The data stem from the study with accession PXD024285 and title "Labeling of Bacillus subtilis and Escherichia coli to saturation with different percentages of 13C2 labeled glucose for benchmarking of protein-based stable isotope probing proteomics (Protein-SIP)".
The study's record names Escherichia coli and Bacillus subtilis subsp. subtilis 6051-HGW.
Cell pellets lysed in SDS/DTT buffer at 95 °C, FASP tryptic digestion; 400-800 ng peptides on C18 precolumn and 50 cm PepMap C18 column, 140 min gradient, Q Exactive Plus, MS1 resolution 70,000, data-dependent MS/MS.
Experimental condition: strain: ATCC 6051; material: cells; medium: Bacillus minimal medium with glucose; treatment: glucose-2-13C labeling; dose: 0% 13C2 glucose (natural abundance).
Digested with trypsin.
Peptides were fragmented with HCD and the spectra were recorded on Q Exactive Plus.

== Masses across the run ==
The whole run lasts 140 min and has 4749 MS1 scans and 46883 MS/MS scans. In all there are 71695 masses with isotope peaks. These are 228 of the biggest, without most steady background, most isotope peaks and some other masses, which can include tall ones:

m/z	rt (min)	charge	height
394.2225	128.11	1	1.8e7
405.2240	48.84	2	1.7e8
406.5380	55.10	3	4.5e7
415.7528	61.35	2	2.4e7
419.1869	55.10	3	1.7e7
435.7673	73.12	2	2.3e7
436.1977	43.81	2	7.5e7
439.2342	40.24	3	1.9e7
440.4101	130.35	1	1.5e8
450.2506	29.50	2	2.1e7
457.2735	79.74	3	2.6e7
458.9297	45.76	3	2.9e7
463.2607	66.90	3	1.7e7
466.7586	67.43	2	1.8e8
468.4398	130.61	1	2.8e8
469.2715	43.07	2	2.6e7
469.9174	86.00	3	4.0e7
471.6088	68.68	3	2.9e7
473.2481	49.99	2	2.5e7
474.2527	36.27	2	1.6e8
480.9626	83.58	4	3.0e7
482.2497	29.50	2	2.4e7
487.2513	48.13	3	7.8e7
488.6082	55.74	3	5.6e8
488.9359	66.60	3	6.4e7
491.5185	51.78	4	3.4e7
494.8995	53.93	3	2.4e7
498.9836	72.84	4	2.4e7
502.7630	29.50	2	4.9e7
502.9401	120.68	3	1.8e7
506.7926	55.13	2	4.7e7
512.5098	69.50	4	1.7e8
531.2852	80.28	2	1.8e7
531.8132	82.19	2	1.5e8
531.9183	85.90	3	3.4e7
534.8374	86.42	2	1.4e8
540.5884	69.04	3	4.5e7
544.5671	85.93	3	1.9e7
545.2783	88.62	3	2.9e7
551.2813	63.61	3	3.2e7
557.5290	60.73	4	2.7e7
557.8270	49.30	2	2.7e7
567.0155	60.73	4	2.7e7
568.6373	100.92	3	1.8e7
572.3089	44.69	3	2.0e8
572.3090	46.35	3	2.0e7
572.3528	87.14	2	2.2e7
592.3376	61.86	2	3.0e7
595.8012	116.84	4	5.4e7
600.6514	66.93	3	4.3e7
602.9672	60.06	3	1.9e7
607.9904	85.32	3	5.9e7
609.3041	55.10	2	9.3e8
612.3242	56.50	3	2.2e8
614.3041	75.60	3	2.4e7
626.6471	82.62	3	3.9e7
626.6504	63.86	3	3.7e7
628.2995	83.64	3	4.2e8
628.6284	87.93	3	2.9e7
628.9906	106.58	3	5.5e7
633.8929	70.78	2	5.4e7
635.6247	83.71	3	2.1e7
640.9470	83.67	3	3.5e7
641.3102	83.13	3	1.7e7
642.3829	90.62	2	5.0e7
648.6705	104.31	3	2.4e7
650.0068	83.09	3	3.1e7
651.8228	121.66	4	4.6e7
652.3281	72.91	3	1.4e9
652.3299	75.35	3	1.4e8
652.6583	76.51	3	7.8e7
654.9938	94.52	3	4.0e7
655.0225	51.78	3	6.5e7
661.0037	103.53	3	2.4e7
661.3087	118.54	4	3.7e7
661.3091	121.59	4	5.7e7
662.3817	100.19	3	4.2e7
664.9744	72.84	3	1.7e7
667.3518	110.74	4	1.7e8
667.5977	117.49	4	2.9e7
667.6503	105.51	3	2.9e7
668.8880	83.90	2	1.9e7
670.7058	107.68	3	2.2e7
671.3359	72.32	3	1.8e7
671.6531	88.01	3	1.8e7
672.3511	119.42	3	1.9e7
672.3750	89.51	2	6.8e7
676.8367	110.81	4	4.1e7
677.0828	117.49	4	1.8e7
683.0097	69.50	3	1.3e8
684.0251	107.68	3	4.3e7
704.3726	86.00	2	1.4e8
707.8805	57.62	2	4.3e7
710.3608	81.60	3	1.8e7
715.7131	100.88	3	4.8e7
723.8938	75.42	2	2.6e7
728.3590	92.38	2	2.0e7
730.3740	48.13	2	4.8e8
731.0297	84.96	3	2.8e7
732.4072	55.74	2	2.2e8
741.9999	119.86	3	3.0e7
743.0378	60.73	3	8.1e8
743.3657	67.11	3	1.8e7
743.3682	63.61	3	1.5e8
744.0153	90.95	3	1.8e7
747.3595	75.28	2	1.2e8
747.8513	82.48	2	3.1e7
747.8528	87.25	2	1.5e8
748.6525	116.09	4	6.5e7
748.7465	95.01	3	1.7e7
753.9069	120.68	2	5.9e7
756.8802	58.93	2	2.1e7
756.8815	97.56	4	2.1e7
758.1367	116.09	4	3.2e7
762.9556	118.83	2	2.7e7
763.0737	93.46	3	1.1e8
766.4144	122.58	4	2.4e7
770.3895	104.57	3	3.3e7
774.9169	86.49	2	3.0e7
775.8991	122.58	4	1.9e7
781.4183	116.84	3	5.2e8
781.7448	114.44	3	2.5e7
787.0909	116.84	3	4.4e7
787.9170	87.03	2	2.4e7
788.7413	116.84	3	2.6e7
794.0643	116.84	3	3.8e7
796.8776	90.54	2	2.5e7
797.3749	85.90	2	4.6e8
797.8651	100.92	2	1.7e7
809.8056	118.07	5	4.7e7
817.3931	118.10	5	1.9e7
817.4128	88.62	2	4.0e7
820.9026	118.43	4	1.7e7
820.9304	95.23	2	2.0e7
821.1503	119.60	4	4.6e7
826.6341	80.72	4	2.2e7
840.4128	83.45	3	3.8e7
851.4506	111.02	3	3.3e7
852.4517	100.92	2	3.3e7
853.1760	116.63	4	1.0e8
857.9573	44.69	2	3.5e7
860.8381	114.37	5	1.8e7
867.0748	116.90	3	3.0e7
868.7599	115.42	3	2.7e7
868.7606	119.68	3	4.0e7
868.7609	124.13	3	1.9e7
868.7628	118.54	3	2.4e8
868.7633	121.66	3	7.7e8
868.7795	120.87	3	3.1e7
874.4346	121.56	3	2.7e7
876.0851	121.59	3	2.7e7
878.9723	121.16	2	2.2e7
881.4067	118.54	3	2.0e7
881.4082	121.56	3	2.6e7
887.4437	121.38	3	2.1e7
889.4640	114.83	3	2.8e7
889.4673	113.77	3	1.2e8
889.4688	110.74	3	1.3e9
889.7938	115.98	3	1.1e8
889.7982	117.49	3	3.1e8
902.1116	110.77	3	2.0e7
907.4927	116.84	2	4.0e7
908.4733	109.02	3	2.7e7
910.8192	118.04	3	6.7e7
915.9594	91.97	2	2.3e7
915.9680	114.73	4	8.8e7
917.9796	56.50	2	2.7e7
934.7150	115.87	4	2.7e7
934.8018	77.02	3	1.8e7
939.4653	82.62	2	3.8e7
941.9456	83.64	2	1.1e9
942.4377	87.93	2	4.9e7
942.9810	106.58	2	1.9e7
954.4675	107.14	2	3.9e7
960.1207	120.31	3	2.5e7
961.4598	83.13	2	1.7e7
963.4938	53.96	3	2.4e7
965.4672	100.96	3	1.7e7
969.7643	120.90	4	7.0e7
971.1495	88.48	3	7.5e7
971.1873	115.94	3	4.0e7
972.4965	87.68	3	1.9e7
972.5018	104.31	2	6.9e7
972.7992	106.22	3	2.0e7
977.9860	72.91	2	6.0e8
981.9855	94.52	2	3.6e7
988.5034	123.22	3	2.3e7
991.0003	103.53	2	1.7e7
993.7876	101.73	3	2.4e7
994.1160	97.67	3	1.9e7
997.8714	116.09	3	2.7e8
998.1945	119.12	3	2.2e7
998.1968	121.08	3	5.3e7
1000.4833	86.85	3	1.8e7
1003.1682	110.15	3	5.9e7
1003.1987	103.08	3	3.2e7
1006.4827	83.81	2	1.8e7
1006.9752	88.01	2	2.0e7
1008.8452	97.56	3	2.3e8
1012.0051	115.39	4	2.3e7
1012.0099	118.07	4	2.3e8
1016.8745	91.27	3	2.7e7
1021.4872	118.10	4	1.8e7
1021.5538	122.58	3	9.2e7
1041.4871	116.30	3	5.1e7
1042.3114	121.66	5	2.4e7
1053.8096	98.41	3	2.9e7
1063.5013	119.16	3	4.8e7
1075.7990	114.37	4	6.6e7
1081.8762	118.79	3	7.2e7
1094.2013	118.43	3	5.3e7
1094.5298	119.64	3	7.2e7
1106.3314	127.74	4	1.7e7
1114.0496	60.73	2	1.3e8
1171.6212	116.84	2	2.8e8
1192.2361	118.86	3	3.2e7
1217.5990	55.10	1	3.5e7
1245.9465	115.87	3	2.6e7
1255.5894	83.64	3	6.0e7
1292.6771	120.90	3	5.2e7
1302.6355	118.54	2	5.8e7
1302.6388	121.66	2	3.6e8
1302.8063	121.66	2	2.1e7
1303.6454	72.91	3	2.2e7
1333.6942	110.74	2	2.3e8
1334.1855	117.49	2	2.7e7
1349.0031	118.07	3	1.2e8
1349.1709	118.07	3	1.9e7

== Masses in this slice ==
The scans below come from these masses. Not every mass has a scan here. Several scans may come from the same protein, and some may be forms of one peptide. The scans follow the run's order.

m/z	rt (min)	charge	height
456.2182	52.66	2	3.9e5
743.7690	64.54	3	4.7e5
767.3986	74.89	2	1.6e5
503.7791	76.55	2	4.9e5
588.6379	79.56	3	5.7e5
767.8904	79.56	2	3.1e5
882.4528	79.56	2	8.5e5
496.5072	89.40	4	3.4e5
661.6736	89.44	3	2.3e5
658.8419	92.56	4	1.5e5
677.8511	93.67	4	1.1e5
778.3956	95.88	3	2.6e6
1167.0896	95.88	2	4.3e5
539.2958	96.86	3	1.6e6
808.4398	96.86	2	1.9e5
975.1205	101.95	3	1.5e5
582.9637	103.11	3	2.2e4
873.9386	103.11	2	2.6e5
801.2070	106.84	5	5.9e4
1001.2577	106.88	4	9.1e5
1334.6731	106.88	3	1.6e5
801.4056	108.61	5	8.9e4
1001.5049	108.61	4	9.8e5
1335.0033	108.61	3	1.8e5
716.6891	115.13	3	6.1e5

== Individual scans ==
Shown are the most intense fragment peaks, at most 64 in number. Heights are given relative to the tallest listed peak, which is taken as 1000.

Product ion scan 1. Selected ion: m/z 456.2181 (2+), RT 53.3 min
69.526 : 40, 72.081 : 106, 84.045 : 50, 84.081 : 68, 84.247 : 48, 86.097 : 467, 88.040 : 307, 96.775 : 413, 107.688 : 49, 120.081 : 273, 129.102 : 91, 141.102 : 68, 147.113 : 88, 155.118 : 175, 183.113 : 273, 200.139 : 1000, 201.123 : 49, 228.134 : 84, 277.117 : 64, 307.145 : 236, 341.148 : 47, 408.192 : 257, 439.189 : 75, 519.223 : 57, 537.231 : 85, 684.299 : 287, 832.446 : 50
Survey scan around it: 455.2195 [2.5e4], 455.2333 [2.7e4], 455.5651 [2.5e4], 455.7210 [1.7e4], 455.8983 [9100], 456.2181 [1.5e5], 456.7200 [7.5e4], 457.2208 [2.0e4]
Candidates, best first:
1. NLFETC[+57.0215]K (very strong, 99%)
Protein: Succinate--CoA ligase [ADP-forming] subunit alpha (sucD, P80865)
Fragment assignments:
m/z 84.045: immonium E-H2O
m/z 84.081: immonium K-NH3
m/z 86.097: immonium L/I
m/z 120.081: immonium F
m/z 129.102: y1-H2O
m/z 147.113: y1
m/z 200.139: a2
m/z 228.134: b2
m/z 277.117: int FE
m/z 307.145: y2
m/z 408.192: y3
m/z 519.223: y4-H2O
m/z 537.231: y4
m/z 684.299: y5

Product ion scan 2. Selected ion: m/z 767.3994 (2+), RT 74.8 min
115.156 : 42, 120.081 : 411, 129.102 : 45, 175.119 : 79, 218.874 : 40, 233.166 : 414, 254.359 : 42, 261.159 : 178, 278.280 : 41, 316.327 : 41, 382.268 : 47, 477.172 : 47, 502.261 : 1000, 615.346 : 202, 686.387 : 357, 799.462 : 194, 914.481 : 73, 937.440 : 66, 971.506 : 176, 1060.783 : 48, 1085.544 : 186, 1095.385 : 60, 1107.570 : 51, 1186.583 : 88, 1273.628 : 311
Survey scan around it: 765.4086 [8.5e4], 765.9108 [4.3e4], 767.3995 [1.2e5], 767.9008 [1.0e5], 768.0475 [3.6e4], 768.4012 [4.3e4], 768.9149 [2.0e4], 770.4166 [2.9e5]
Candidates, best first:
1. FISTNGDIAIPTER (very strong, 99%)
Protein: 5'-nucleotidase YutF (yutF, O32125)
Fragment assignments:
m/z 120.081: immonium F
m/z 175.119: y1
m/z 233.166: a2
m/z 261.159: b2
m/z 502.261: y4
m/z 615.346: y5
m/z 686.387: y6
m/z 799.462: y7
m/z 914.481: y8
m/z 971.506: y9
m/z 1085.544: y10
m/z 1186.583: y11
m/z 1273.628: y12

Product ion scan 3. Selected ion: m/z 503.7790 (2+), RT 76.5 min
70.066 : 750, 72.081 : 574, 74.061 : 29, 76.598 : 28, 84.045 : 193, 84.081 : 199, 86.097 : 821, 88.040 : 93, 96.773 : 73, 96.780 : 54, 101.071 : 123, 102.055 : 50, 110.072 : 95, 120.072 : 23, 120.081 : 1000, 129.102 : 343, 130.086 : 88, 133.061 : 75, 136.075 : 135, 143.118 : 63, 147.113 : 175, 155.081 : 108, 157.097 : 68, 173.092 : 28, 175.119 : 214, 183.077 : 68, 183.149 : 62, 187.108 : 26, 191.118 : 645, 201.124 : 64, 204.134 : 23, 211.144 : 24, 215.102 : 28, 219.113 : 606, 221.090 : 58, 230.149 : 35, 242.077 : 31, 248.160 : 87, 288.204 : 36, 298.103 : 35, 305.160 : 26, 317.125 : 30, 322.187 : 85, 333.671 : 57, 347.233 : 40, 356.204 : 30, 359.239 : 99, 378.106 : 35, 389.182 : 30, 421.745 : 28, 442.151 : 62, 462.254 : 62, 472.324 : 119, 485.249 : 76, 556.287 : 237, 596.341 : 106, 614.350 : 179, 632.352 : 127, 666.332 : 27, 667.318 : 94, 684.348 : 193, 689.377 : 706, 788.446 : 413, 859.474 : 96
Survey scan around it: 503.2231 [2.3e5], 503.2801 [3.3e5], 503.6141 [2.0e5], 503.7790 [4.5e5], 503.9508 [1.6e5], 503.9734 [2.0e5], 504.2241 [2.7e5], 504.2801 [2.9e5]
Candidates, best first:
1. FAVGC[+57.0215]LAIR (very strong, 99%)
Protein: 5'-nucleotidase YutF (yutF, O32125)
Fragment assignments:
m/z 72.081: immonium V
m/z 86.097: immonium L/I
m/z 120.081: immonium F
m/z 175.119: y1
m/z 191.118: a2
m/z 219.113: b2
m/z 288.204: y2
m/z 317.125: int VGC[+57.0215]
m/z 359.239: y3
m/z 472.324: y4
m/z 632.352: y5
m/z 689.377: y6
m/z 788.446: y7
m/z 859.474: y8
Probably co-isolated: GVKVETPLQAYFR (3+), giving b2 157.097, y2 322.187, y3 485.249, y4 556.287, b6 614.350, y5 684.348

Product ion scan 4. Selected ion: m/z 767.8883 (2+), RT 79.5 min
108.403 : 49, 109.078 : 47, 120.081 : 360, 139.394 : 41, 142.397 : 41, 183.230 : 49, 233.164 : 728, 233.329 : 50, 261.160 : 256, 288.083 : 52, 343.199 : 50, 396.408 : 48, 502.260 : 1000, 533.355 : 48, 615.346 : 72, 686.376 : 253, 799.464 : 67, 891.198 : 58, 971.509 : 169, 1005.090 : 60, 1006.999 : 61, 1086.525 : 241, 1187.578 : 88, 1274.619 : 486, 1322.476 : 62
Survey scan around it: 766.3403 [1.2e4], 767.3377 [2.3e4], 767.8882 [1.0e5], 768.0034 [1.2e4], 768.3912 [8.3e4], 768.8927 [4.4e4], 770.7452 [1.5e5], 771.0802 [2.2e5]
Against scan 2, the neutral mass is about 0.98 Da heavier. The peaks in common include that scan's b2, y4, y5, y6, y7 and y9. Moved by the same mass: that scan's y10 to 1086.525, y11 to 1187.578, y12 to 1274.619.
Candidates, best first:
1. FISTN[+0.9840]GDIAIPTER (very strong, 99%)
Protein: 5'-nucleotidase YutF (yutF, O32125)
Fragment assignments:
m/z 120.081: immonium F
m/z 233.164: a2
m/z 261.160: b2
m/z 288.083: int N[+0.9840]GD
m/z 502.260: y4
m/z 615.346: y5
m/z 686.376: y6
m/z 799.464: y7
m/z 971.509: y9
m/z 1086.525: y10
m/z 1187.578: y11
m/z 1274.619: y12

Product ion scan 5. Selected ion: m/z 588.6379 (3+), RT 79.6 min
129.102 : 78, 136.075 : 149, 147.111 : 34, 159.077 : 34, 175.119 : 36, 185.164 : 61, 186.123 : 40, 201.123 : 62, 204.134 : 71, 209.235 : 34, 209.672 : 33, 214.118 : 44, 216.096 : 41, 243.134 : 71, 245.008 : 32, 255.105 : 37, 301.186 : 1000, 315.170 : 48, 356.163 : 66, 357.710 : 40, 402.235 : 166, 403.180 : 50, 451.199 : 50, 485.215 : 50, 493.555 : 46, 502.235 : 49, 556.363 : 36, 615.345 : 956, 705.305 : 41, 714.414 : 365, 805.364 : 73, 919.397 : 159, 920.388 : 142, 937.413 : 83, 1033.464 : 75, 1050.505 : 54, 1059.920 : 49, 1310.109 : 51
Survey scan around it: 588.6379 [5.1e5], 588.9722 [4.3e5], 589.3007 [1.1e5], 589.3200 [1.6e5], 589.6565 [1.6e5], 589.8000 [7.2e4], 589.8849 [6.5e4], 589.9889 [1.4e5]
Candidates, best first:
1. QMLEYGTNIVGGVTPGK (very strong, 99%)
Protein: Succinate--CoA ligase [ADP-forming] subunit alpha (sucD, P80865)
Fragment assignments:
m/z 129.102: y1-H2O
m/z 136.075: immonium Y
m/z 147.111: y1
m/z 159.077: int GT
m/z 186.123: y2-H2O
m/z 201.123: int VT
m/z 204.134: y2
m/z 214.118: int VGG
m/z 216.096: int TN
m/z 243.134: int LE
m/z 301.186: y3
m/z 356.163: b3-NH3
m/z 357.710: y8^2
m/z 402.235: y4
m/z 502.235: b4
m/z 615.345: y7
m/z 714.414: y8
m/z 805.364: b7-H2O
m/z 919.397: b8-H2O
m/z 920.388: b8-NH3
m/z 937.413: b8
m/z 1033.464: b9-NH3
m/z 1050.505: b9

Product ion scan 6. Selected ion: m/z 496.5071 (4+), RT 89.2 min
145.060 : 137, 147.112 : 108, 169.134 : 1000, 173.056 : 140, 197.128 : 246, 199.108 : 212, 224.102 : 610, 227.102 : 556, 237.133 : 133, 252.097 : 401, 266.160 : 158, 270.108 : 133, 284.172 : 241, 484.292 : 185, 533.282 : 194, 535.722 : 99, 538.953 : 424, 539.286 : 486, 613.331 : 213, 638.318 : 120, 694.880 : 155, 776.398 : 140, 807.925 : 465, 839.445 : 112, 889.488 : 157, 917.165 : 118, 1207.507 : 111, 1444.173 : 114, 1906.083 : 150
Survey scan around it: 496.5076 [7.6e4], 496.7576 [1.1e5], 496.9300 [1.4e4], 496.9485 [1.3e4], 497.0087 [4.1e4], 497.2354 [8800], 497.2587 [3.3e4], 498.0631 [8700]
Candidates, best first:
1. DGPVPELEKELYETVHK (very strong, 99%)
Protein: Uncharacterized protein (O52949)
Fragment assignments:
m/z 145.060: a2
m/z 147.112: y1
m/z 173.056: b2
m/z 252.097: b3-H2O
m/z 266.160: y2-H2O
m/z 270.108: b3
m/z 284.172: y2
m/z 484.292: y4
m/z 538.953: y13^3
m/z 539.286: y13^3 isotope
m/z 613.331: y5
m/z 694.880: y11^2
m/z 776.398: y6
m/z 807.925: y13^2
m/z 889.488: y7

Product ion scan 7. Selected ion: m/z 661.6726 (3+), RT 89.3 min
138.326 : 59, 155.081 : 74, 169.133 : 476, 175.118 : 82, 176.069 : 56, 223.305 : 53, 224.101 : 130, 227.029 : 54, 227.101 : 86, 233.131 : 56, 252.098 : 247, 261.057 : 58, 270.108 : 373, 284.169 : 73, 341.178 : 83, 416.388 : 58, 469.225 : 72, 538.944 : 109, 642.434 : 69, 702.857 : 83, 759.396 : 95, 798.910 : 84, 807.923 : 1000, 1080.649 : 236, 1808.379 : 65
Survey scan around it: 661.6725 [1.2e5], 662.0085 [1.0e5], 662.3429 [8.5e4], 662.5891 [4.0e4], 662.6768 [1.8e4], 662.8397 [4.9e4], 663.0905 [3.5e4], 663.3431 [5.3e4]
The same neutral mass as scan 6, at another charge and at about the same time. The peaks in common include scan 6's b3, y2 and y13^2.
Candidates, best first:
1. DGPVPELEKELYETVHK (strong, 90%)
Protein: Uncharacterized protein (O52949)
Fragment assignments:
m/z 155.081: int GP
m/z 227.101: int PE
m/z 252.098: b3-H2O
m/z 270.108: b3
m/z 284.169: y2
m/z 759.396: y12^2
m/z 798.910: y13-H2O^2
m/z 807.923: y13^2

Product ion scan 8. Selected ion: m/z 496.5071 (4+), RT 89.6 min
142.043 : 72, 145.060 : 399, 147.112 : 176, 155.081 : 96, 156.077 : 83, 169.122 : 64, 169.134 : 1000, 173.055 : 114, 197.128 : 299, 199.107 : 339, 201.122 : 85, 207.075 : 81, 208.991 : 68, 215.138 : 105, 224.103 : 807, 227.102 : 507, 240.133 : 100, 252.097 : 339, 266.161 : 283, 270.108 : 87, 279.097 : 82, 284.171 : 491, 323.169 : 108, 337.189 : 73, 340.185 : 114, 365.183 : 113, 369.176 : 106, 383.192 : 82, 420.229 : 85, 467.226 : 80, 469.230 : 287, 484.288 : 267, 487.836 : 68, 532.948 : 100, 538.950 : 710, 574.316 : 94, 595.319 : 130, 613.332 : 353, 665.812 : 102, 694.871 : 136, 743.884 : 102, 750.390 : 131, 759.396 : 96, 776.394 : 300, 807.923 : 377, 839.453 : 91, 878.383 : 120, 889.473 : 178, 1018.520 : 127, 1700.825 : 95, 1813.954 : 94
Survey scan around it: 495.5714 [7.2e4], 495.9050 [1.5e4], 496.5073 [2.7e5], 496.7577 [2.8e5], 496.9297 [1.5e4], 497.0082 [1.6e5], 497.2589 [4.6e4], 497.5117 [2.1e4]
The same precursor as scan 6 and at about the same time. The peaks in common include scan 6's y2, y4, y5, y6, y7, y11^2, y13^2 and y13^3.
Candidates, best first:
1. DGPVPELEKELYETVHK (very strong, 99%)
Protein: Uncharacterized protein (O52949)
Fragment assignments:
m/z 145.060: a2
m/z 147.112: y1
m/z 155.081: int GP
m/z 169.134: int PV-CO
m/z 173.055: b2
m/z 197.128: int PV
m/z 199.107: int PE-CO
m/z 201.122: int TV
m/z 227.102: int PE
m/z 252.097: b3-H2O
m/z 266.161: y2-H2O
m/z 270.108: b3
m/z 284.171: y2
m/z 340.185: int PEL
m/z 369.176: b4
m/z 467.226: int ETVH
m/z 469.230: int PELE
m/z 484.288: y4
m/z 538.950: y13^3
m/z 595.319: y5-H2O
m/z 613.332: y5
m/z 694.871: y11^2
m/z 750.390: y12-H2O^2
m/z 759.396: y12^2
m/z 776.394: y6
m/z 807.923: y13^2
m/z 889.473: y7
m/z 1018.520: y8

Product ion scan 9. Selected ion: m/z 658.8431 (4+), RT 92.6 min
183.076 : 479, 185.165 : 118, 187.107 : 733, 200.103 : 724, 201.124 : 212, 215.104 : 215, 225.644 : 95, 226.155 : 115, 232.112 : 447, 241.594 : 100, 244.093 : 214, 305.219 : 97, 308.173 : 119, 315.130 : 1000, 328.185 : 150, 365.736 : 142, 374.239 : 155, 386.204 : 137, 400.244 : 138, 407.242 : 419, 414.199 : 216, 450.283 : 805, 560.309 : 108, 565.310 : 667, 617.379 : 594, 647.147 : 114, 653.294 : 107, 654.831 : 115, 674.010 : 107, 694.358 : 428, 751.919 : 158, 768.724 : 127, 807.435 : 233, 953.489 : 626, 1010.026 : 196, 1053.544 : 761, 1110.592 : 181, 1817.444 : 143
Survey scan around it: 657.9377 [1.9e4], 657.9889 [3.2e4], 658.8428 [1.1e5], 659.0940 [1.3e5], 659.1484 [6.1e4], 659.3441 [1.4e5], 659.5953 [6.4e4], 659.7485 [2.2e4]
Candidates, best first: none found

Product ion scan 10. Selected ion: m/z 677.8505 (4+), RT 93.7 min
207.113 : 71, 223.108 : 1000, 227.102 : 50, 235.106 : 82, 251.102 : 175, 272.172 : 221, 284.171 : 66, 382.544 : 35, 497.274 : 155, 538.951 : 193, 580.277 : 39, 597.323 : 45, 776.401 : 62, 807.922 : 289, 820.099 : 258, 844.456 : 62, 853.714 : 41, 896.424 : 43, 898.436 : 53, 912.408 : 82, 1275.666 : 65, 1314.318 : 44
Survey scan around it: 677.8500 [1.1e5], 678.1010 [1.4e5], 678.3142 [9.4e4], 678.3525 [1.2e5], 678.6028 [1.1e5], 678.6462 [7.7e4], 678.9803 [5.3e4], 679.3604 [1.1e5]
Relative to scan 6, this peptide measures about 725.37 Da heavier. The peaks in common include that scan's y2, y6, y13^2 and y13^3. Moved by the same mass: scan 6's b2 to 898.436 (b8 here).
Candidates, best first:
1. SYSFIKDGPVPELEKELYETVHK (strong, 90%)
Protein: Uncharacterized protein (O52949)
Fragment assignments:
m/z 207.113: int SF-CO
m/z 223.108: a2
m/z 227.102: int PE
m/z 235.106: int SF
m/z 251.102: b2
m/z 284.171: y2
m/z 538.951: y13^3
m/z 580.277: b5-H2O
m/z 597.323: int PELEK
m/z 776.401: y6
m/z 807.922: y13^2
m/z 820.099: y21^3
m/z 898.436: b8
m/z 1275.666: y10

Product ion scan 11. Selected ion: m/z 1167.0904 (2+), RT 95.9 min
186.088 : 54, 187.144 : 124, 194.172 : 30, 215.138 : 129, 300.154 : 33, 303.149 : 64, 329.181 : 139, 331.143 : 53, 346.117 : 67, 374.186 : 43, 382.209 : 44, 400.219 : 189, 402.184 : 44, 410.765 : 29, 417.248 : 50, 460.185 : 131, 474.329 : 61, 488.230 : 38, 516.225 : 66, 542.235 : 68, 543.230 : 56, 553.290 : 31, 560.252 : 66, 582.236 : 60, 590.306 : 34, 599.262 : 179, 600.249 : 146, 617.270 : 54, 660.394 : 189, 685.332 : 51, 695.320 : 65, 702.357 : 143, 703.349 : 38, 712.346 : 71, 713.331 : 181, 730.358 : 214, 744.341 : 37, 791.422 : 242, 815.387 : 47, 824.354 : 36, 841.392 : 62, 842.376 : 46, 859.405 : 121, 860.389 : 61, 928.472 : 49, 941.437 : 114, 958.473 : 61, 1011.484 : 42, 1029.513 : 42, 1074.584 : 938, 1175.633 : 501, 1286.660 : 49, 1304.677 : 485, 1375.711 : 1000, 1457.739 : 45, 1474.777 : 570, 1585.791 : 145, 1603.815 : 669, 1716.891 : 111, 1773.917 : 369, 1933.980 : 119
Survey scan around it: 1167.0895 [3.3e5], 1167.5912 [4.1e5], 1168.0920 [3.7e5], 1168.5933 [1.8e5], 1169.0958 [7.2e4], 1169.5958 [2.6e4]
Candidates, best first:
1. TLNAC[+57.0215]GIEVAETPSVMGETLIK (very strong, 99%)
Protein: Succinate--CoA ligase [ADP-forming] subunit alpha (sucD, P80865)
Fragment assignments:
m/z 186.088: int NA
m/z 187.144: a2
m/z 215.138: b2
m/z 300.154: int GIE
m/z 329.181: b3
m/z 331.143: int C[+57.0215]GI
m/z 346.117: int NAC[+57.0215]
m/z 382.209: b4-H2O
m/z 400.219: b4
m/z 460.185: int C[+57.0215]GIE
m/z 474.329: y4
m/z 542.235: b5-H2O
m/z 543.230: b5-NH3
m/z 560.252: b5
m/z 599.262: b6-H2O
m/z 600.249: b6-NH3
m/z 617.270: b6
m/z 660.394: y6
m/z 702.357: a7
m/z 712.346: b7-H2O
m/z 713.331: b7-NH3
m/z 730.358: b7
m/z 791.422: y7
m/z 841.392: b8-H2O
m/z 842.376: b8-NH3
m/z 859.405: b8
m/z 941.437: b9-NH3
m/z 958.473: b9
m/z 1011.484: b10-H2O
m/z 1029.513: b10
m/z 1074.584: y10
m/z 1175.633: y11
m/z 1286.660: y12-H2O
m/z 1304.677: y12
m/z 1375.711: y13
m/z 1457.739: y14-NH3
m/z 1474.777: y14
m/z 1585.791: y15-H2O
m/z 1603.815: y15
m/z 1716.891: y16
m/z 1773.917: y17
m/z 1933.980: y18

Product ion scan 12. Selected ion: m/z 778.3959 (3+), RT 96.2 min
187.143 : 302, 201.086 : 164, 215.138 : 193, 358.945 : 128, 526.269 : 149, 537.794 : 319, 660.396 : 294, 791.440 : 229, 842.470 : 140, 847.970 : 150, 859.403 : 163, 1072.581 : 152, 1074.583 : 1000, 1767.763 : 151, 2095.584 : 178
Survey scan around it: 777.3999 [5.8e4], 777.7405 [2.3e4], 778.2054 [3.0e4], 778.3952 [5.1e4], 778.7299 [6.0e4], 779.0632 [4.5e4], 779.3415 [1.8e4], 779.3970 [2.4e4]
Same neutral mass as scan 11, in a different charge state and at about the same time. The peaks in common include scan 11's b2, b8, y6, y7 and y10.
Candidates, best first:
1. TLNAC[+57.0215]GIEVAETPSVMGETLIK (strong, 90%)
Protein: Succinate--CoA ligase [ADP-forming] subunit alpha (sucD, P80865)
Fragment assignments:
m/z 187.143: y3^2
m/z 201.086: int AE
m/z 215.138: b2
m/z 537.794: y10^2
m/z 660.396: y6
m/z 791.440: y7
m/z 859.403: b8
m/z 1074.583: y10

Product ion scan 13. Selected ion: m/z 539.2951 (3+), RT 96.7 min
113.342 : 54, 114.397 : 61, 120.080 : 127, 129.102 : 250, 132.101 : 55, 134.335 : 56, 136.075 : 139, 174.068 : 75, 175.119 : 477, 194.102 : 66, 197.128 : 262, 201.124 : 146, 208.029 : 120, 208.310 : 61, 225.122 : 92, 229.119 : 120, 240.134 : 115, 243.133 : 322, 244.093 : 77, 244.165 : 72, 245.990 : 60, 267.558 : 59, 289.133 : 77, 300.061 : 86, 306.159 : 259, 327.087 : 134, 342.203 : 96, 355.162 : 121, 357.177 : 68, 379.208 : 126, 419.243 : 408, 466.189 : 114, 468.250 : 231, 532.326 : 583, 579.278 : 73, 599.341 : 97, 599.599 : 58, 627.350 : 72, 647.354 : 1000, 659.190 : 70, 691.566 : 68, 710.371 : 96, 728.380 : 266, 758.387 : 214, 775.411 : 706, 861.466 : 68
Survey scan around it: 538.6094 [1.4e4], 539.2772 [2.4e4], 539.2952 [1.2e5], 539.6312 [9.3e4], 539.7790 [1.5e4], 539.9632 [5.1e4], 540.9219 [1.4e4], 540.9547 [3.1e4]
Candidates, best first:
1. EKDLLEIQDLIMR (very strong, 99%)
Protein: Uncharacterized protein (O52949)
Fragment assignments:
m/z 175.119: y1
m/z 201.124: int DL-CO
m/z 225.122: int LE-H2O
m/z 229.119: int DL
m/z 240.134: b2-H2O
m/z 243.133: int LE
m/z 244.093: int QD
m/z 289.133: y2-NH3
m/z 306.159: y2
m/z 342.203: int DLL
m/z 355.162: b3-H2O
m/z 357.177: int IQD
m/z 379.208: y6-H2O^2
m/z 419.243: y3
m/z 468.250: b4-H2O
m/z 532.326: y4
m/z 599.341: b5
m/z 647.354: y5
m/z 710.371: b6-H2O
m/z 728.380: b6
m/z 758.387: y6-NH3
m/z 775.411: y6

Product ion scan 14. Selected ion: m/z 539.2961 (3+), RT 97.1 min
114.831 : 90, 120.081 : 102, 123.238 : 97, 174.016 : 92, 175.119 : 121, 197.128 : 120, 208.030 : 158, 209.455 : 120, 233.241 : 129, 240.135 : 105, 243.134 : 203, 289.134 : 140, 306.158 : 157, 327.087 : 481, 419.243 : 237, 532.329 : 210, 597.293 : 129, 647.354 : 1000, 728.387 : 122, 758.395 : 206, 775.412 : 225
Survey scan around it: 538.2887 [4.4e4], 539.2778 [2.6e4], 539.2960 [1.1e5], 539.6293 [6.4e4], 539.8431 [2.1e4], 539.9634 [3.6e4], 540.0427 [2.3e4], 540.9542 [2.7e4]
Same precursor as scan 13 and at about the same time. Recurring here: that scan's b6, y1, y2, y3, y4, y5 and y6.
Candidates, best first:
1. EKDLLEIQDLIMR (very strong, 99%)
Protein: Uncharacterized protein (O52949)
Fragment assignments:
m/z 175.119: y1
m/z 240.135: b2-H2O
m/z 243.134: int LE
m/z 289.134: y2-NH3
m/z 306.158: y2
m/z 419.243: y3
m/z 532.329: y4
m/z 647.354: y5
m/z 728.387: b6
m/z 758.395: y6-NH3
m/z 775.412: y6

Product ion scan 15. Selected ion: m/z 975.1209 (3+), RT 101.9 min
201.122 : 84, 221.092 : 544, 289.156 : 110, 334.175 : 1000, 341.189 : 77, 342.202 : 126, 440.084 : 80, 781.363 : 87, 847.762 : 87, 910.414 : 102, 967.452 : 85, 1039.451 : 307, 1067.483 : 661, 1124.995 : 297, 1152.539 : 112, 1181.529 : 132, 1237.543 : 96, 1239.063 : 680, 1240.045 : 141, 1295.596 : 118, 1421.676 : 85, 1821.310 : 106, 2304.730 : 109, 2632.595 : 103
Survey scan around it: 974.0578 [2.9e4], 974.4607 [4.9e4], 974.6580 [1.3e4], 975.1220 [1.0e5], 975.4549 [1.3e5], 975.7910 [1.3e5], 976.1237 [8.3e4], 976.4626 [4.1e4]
Candidates, best first:
1. GYLIDLDGTMYNGTEKIEEAC[+57.0215]EFVR (strong, 90%)
Protein: 5'-nucleotidase YutF (yutF, O32125)
Fragment assignments:
m/z 221.092: b2
m/z 334.175: b3
m/z 342.202: int LID
m/z 781.363: y6
m/z 910.414: y7
m/z 1039.451: y8
m/z 1067.483: y18^2
m/z 1124.995: y19^2
m/z 1152.539: y9
m/z 1181.529: y20^2
m/z 1239.063: y21^2
m/z 1295.596: y22^2

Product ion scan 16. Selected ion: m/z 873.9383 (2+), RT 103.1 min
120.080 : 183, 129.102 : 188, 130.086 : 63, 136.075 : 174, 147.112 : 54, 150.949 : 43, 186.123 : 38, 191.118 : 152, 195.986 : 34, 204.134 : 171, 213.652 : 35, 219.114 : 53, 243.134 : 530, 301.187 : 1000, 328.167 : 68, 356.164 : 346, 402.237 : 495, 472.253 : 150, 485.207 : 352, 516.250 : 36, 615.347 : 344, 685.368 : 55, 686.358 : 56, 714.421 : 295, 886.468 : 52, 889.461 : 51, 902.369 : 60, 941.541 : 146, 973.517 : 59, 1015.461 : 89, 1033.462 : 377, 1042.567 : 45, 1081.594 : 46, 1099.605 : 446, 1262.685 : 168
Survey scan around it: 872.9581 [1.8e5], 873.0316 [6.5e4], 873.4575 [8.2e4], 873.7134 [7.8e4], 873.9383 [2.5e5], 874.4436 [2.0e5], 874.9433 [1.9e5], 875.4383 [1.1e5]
Relative to scan 5, the neutral mass is about 17.03 Da lighter. Recurring here: that scan's y1, y2, y3, y4, y7 and y8. Moved by the same mass: that scan's b4 to 485.207, b9 to 1033.462.
Candidates, best first:
1. [-17.0265]-QMLEYGTNIVGGVTPGK (very strong, 99%)
Protein: Succinate--CoA ligase [ADP-forming] subunit alpha (sucD, P80865)
Fragment assignments:
m/z 129.102: y1-H2O
m/z 130.086: y1-NH3
m/z 136.075: immonium Y
m/z 147.112: y1
m/z 186.123: y2-H2O
m/z 204.134: y2
m/z 243.134: int LE
m/z 301.187: y3
m/z 328.167: a3
m/z 356.164: b3
m/z 402.237: y4
m/z 485.207: b4
m/z 615.347: y7
m/z 714.421: y8
m/z 902.369: b8-H2O
m/z 941.541: y10
m/z 1015.461: b9-H2O
m/z 1033.462: b9
m/z 1081.594: y12-H2O
m/z 1099.605: y12
m/z 1262.685: y13

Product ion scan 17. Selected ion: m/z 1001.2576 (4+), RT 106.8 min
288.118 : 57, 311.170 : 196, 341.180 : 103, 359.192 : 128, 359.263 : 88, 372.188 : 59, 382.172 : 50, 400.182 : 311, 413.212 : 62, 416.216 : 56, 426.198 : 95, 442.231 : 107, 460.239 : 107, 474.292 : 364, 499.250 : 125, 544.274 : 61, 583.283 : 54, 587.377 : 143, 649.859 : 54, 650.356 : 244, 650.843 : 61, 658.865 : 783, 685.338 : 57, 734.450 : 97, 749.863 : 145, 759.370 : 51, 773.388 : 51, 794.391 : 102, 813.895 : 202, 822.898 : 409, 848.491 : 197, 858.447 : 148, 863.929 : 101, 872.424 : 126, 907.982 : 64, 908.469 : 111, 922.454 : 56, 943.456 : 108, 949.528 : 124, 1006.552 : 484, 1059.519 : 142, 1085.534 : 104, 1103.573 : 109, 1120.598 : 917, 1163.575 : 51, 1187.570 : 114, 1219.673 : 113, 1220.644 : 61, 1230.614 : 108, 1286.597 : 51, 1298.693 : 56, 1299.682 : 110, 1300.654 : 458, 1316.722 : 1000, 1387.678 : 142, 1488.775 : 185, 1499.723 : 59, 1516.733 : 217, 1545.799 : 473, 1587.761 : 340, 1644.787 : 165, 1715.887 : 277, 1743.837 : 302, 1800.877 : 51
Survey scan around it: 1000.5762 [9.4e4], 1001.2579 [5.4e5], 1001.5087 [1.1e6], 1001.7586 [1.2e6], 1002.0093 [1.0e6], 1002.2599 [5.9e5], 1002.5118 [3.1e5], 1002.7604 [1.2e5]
Candidates, best first:
1. SGTLTYEAVHQLSEAGVGQSTAVGIGGDPVNGTNFIDVLK (very strong, 99%)
Protein: Succinate--CoA ligase [ADP-forming] subunit alpha (sucD, P80865)
Fragment assignments:
m/z 288.118: int SEA
m/z 311.170: int PVN
m/z 341.180: b4-H2O
m/z 359.192: b4
m/z 359.263: y3
m/z 372.188: int VGQS
m/z 426.198: int DPVN
m/z 442.231: b5-H2O
m/z 460.239: b5
m/z 474.292: y4
m/z 583.283: int PVNGTN
m/z 587.377: y5
m/z 649.859: y12-H2O^2
m/z 650.356: y12-NH3^2
m/z 650.843: b12^2
m/z 658.865: y12^2
m/z 685.338: b13-H2O^2
m/z 734.450: y6
m/z 749.863: b14-H2O^2
m/z 773.388: y15^2
m/z 794.391: b15^2
m/z 813.895: b16-H2O^2
m/z 822.898: b16^2
m/z 848.491: y7
m/z 858.447: y17^2
m/z 863.929: b17-NH3^2
m/z 872.424: b17^2
m/z 907.982: y18^2
m/z 922.454: b9
m/z 949.528: y8
m/z 1006.552: y9
m/z 1059.519: b10
m/z 1085.534: b22-H2O^2
m/z 1103.573: y10-NH3
m/z 1120.598: y10
m/z 1163.575: b24-H2O^2
m/z 1187.570: b11
m/z 1219.673: y11
m/z 1298.693: y12-H2O
m/z 1299.682: y12-NH3
m/z 1300.654: b12
m/z 1316.722: y12
m/z 1387.678: b13
m/z 1488.775: y14
m/z 1499.723: b14-NH3
m/z 1516.733: b14
m/z 1545.799: y15
m/z 1587.761: b15
m/z 1644.787: b16
m/z 1715.887: y17
m/z 1743.837: b17
m/z 1800.877: b18

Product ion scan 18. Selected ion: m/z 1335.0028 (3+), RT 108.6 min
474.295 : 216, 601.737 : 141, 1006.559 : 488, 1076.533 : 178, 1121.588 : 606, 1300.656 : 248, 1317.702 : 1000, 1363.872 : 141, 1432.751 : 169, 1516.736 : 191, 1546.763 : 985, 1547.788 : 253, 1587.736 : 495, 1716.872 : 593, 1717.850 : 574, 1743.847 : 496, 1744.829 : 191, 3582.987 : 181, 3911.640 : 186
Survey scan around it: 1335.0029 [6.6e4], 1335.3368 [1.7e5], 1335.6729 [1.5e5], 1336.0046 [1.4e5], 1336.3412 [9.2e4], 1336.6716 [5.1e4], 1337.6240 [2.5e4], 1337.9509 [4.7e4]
Against scan 17, this peptide measures about 0.99 Da heavier. The peaks in common include scan 17's b12, b14, b15, b17, y4 and y9. Moved by the same mass: that scan's y10 to 1121.588, y12 to 1317.702, y15 to 1546.763, y17 to 1716.872.
Candidates, best first:
1. SGTLTYEAVHQLSEAGVGQSTAVGIGGDPVN[+0.9840]GTNFIDVLK (strong, 90%)
Protein: Succinate--CoA ligase [ADP-forming] subunit alpha (sucD, P80865)
Fragment assignments:
m/z 474.295: y4
m/z 1006.559: y9
m/z 1121.588: y10
m/z 1300.656: b12
m/z 1317.702: y12
m/z 1432.751: y13
m/z 1516.736: b14
m/z 1546.763: y15
m/z 1587.736: b15
m/z 1716.872: y17
m/z 1743.847: b17

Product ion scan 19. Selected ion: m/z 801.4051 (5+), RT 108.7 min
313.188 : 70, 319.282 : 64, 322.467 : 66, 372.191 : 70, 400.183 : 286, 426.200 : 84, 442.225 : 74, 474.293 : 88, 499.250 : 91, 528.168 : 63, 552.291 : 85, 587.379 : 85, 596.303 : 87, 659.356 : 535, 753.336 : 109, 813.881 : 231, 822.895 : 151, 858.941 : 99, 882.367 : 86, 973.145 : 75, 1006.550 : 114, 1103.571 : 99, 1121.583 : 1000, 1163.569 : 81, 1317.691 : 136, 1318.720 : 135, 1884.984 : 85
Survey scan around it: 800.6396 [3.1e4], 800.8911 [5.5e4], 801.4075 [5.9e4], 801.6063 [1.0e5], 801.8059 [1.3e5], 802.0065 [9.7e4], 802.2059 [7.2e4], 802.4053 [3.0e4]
Same neutral mass as scan 18, in a different charge state and at about the same time. Recurring here: scan 18's y4, y9, y10 and y12.
Candidates, best first:
1. SGTLTYEAVHQLSEAGVGQSTAVGIGGDPVN[+0.9840]GTNFIDVLK (weak, 60%)
Protein: Succinate--CoA ligase [ADP-forming] subunit alpha (sucD, P80865), if the peptide is right
Fragment assignments:
m/z 442.225: b5-H2O
m/z 474.293: y4
m/z 552.291: y10-H2O^2
m/z 587.379: y5
m/z 659.356: y12^2
m/z 813.881: b16-H2O^2
m/z 822.895: b16^2
m/z 858.941: y17^2
m/z 1006.550: y9
m/z 1103.571: y10-H2O
m/z 1121.583: y10
m/z 1163.569: b24-H2O^2
m/z 1317.691: y12

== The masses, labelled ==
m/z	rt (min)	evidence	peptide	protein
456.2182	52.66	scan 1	NLFETC[+57.0215]K	sucD
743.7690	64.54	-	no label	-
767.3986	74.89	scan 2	FISTNGDIAIPTER	yutF
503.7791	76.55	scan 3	FAVGC[+57.0215]LAIR	yutF
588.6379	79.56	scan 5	QMLEYGTNIVGGVTPGK	sucD
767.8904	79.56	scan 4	FISTN[+0.9840]GDIAIPTER	yutF
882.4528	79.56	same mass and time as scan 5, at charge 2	QMLEYGTNIVGGVTPGK	sucD
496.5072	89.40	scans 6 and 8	DGPVPELEKELYETVHK	Uncharacterized protein (O52949)
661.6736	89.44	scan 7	DGPVPELEKELYETVHK	Uncharacterized protein (O52949)
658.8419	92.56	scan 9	no label	-
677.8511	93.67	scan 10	SYSFIKDGPVPELEKELYETVHK	Uncharacterized protein (O52949)
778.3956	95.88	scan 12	TLNAC[+57.0215]GIEVAETPSVMGETLIK	sucD
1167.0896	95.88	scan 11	TLNAC[+57.0215]GIEVAETPSVMGETLIK	sucD
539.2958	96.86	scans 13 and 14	EKDLLEIQDLIMR	Uncharacterized protein (O52949)
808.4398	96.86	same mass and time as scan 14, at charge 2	EKDLLEIQDLIMR	Uncharacterized protein (O52949)
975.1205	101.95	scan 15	GYLIDLDGTMYNGTEKIEEAC[+57.0215]EFVR	yutF
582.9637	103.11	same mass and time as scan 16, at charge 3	[-17.0265]-QMLEYGTNIVGGVTPGK	sucD
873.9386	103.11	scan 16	[-17.0265]-QMLEYGTNIVGGVTPGK	sucD
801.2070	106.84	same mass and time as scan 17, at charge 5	SGTLTYEAVHQLSEAGVGQSTAVGIGGDPVNGTNFIDVLK	sucD
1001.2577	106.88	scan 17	SGTLTYEAVHQLSEAGVGQSTAVGIGGDPVNGTNFIDVLK	sucD
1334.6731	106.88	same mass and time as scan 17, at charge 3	SGTLTYEAVHQLSEAGVGQSTAVGIGGDPVNGTNFIDVLK	sucD
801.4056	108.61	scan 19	SGTLTYEAVHQLSEAGVGQSTAVGIGGDPVN[+0.9840]GTNFIDVLK (uncertain)	sucD, if the peptide is right
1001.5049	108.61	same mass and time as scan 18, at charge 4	SGTLTYEAVHQLSEAGVGQSTAVGIGGDPVN[+0.9840]GTNFIDVLK	sucD
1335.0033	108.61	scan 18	SGTLTYEAVHQLSEAGVGQSTAVGIGGDPVN[+0.9840]GTNFIDVLK	sucD
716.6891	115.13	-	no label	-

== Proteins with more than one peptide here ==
- Scans 1, 5, 11, 12, 16, 17 and 18: 4 peptides of Succinate--CoA ligase [ADP-forming] subunit alpha (sucD, P80865). These scans cover residues 27-43, 154-193, 265-286 and 292-298 of its 300 residues. Scan 19 may belong here too.
- Scans 2, 3, 4 and 15: 3 peptides of 5'-nucleotidase YutF (yutF, O32125). These scans cover residues 6-30, 129-137 and 142-155 of its 256 residues.
- Scans 6, 7, 8, 10, 13 and 14: 3 peptides of Uncharacterized protein (O52949). These scans cover residues 7-42 of its 51 residues.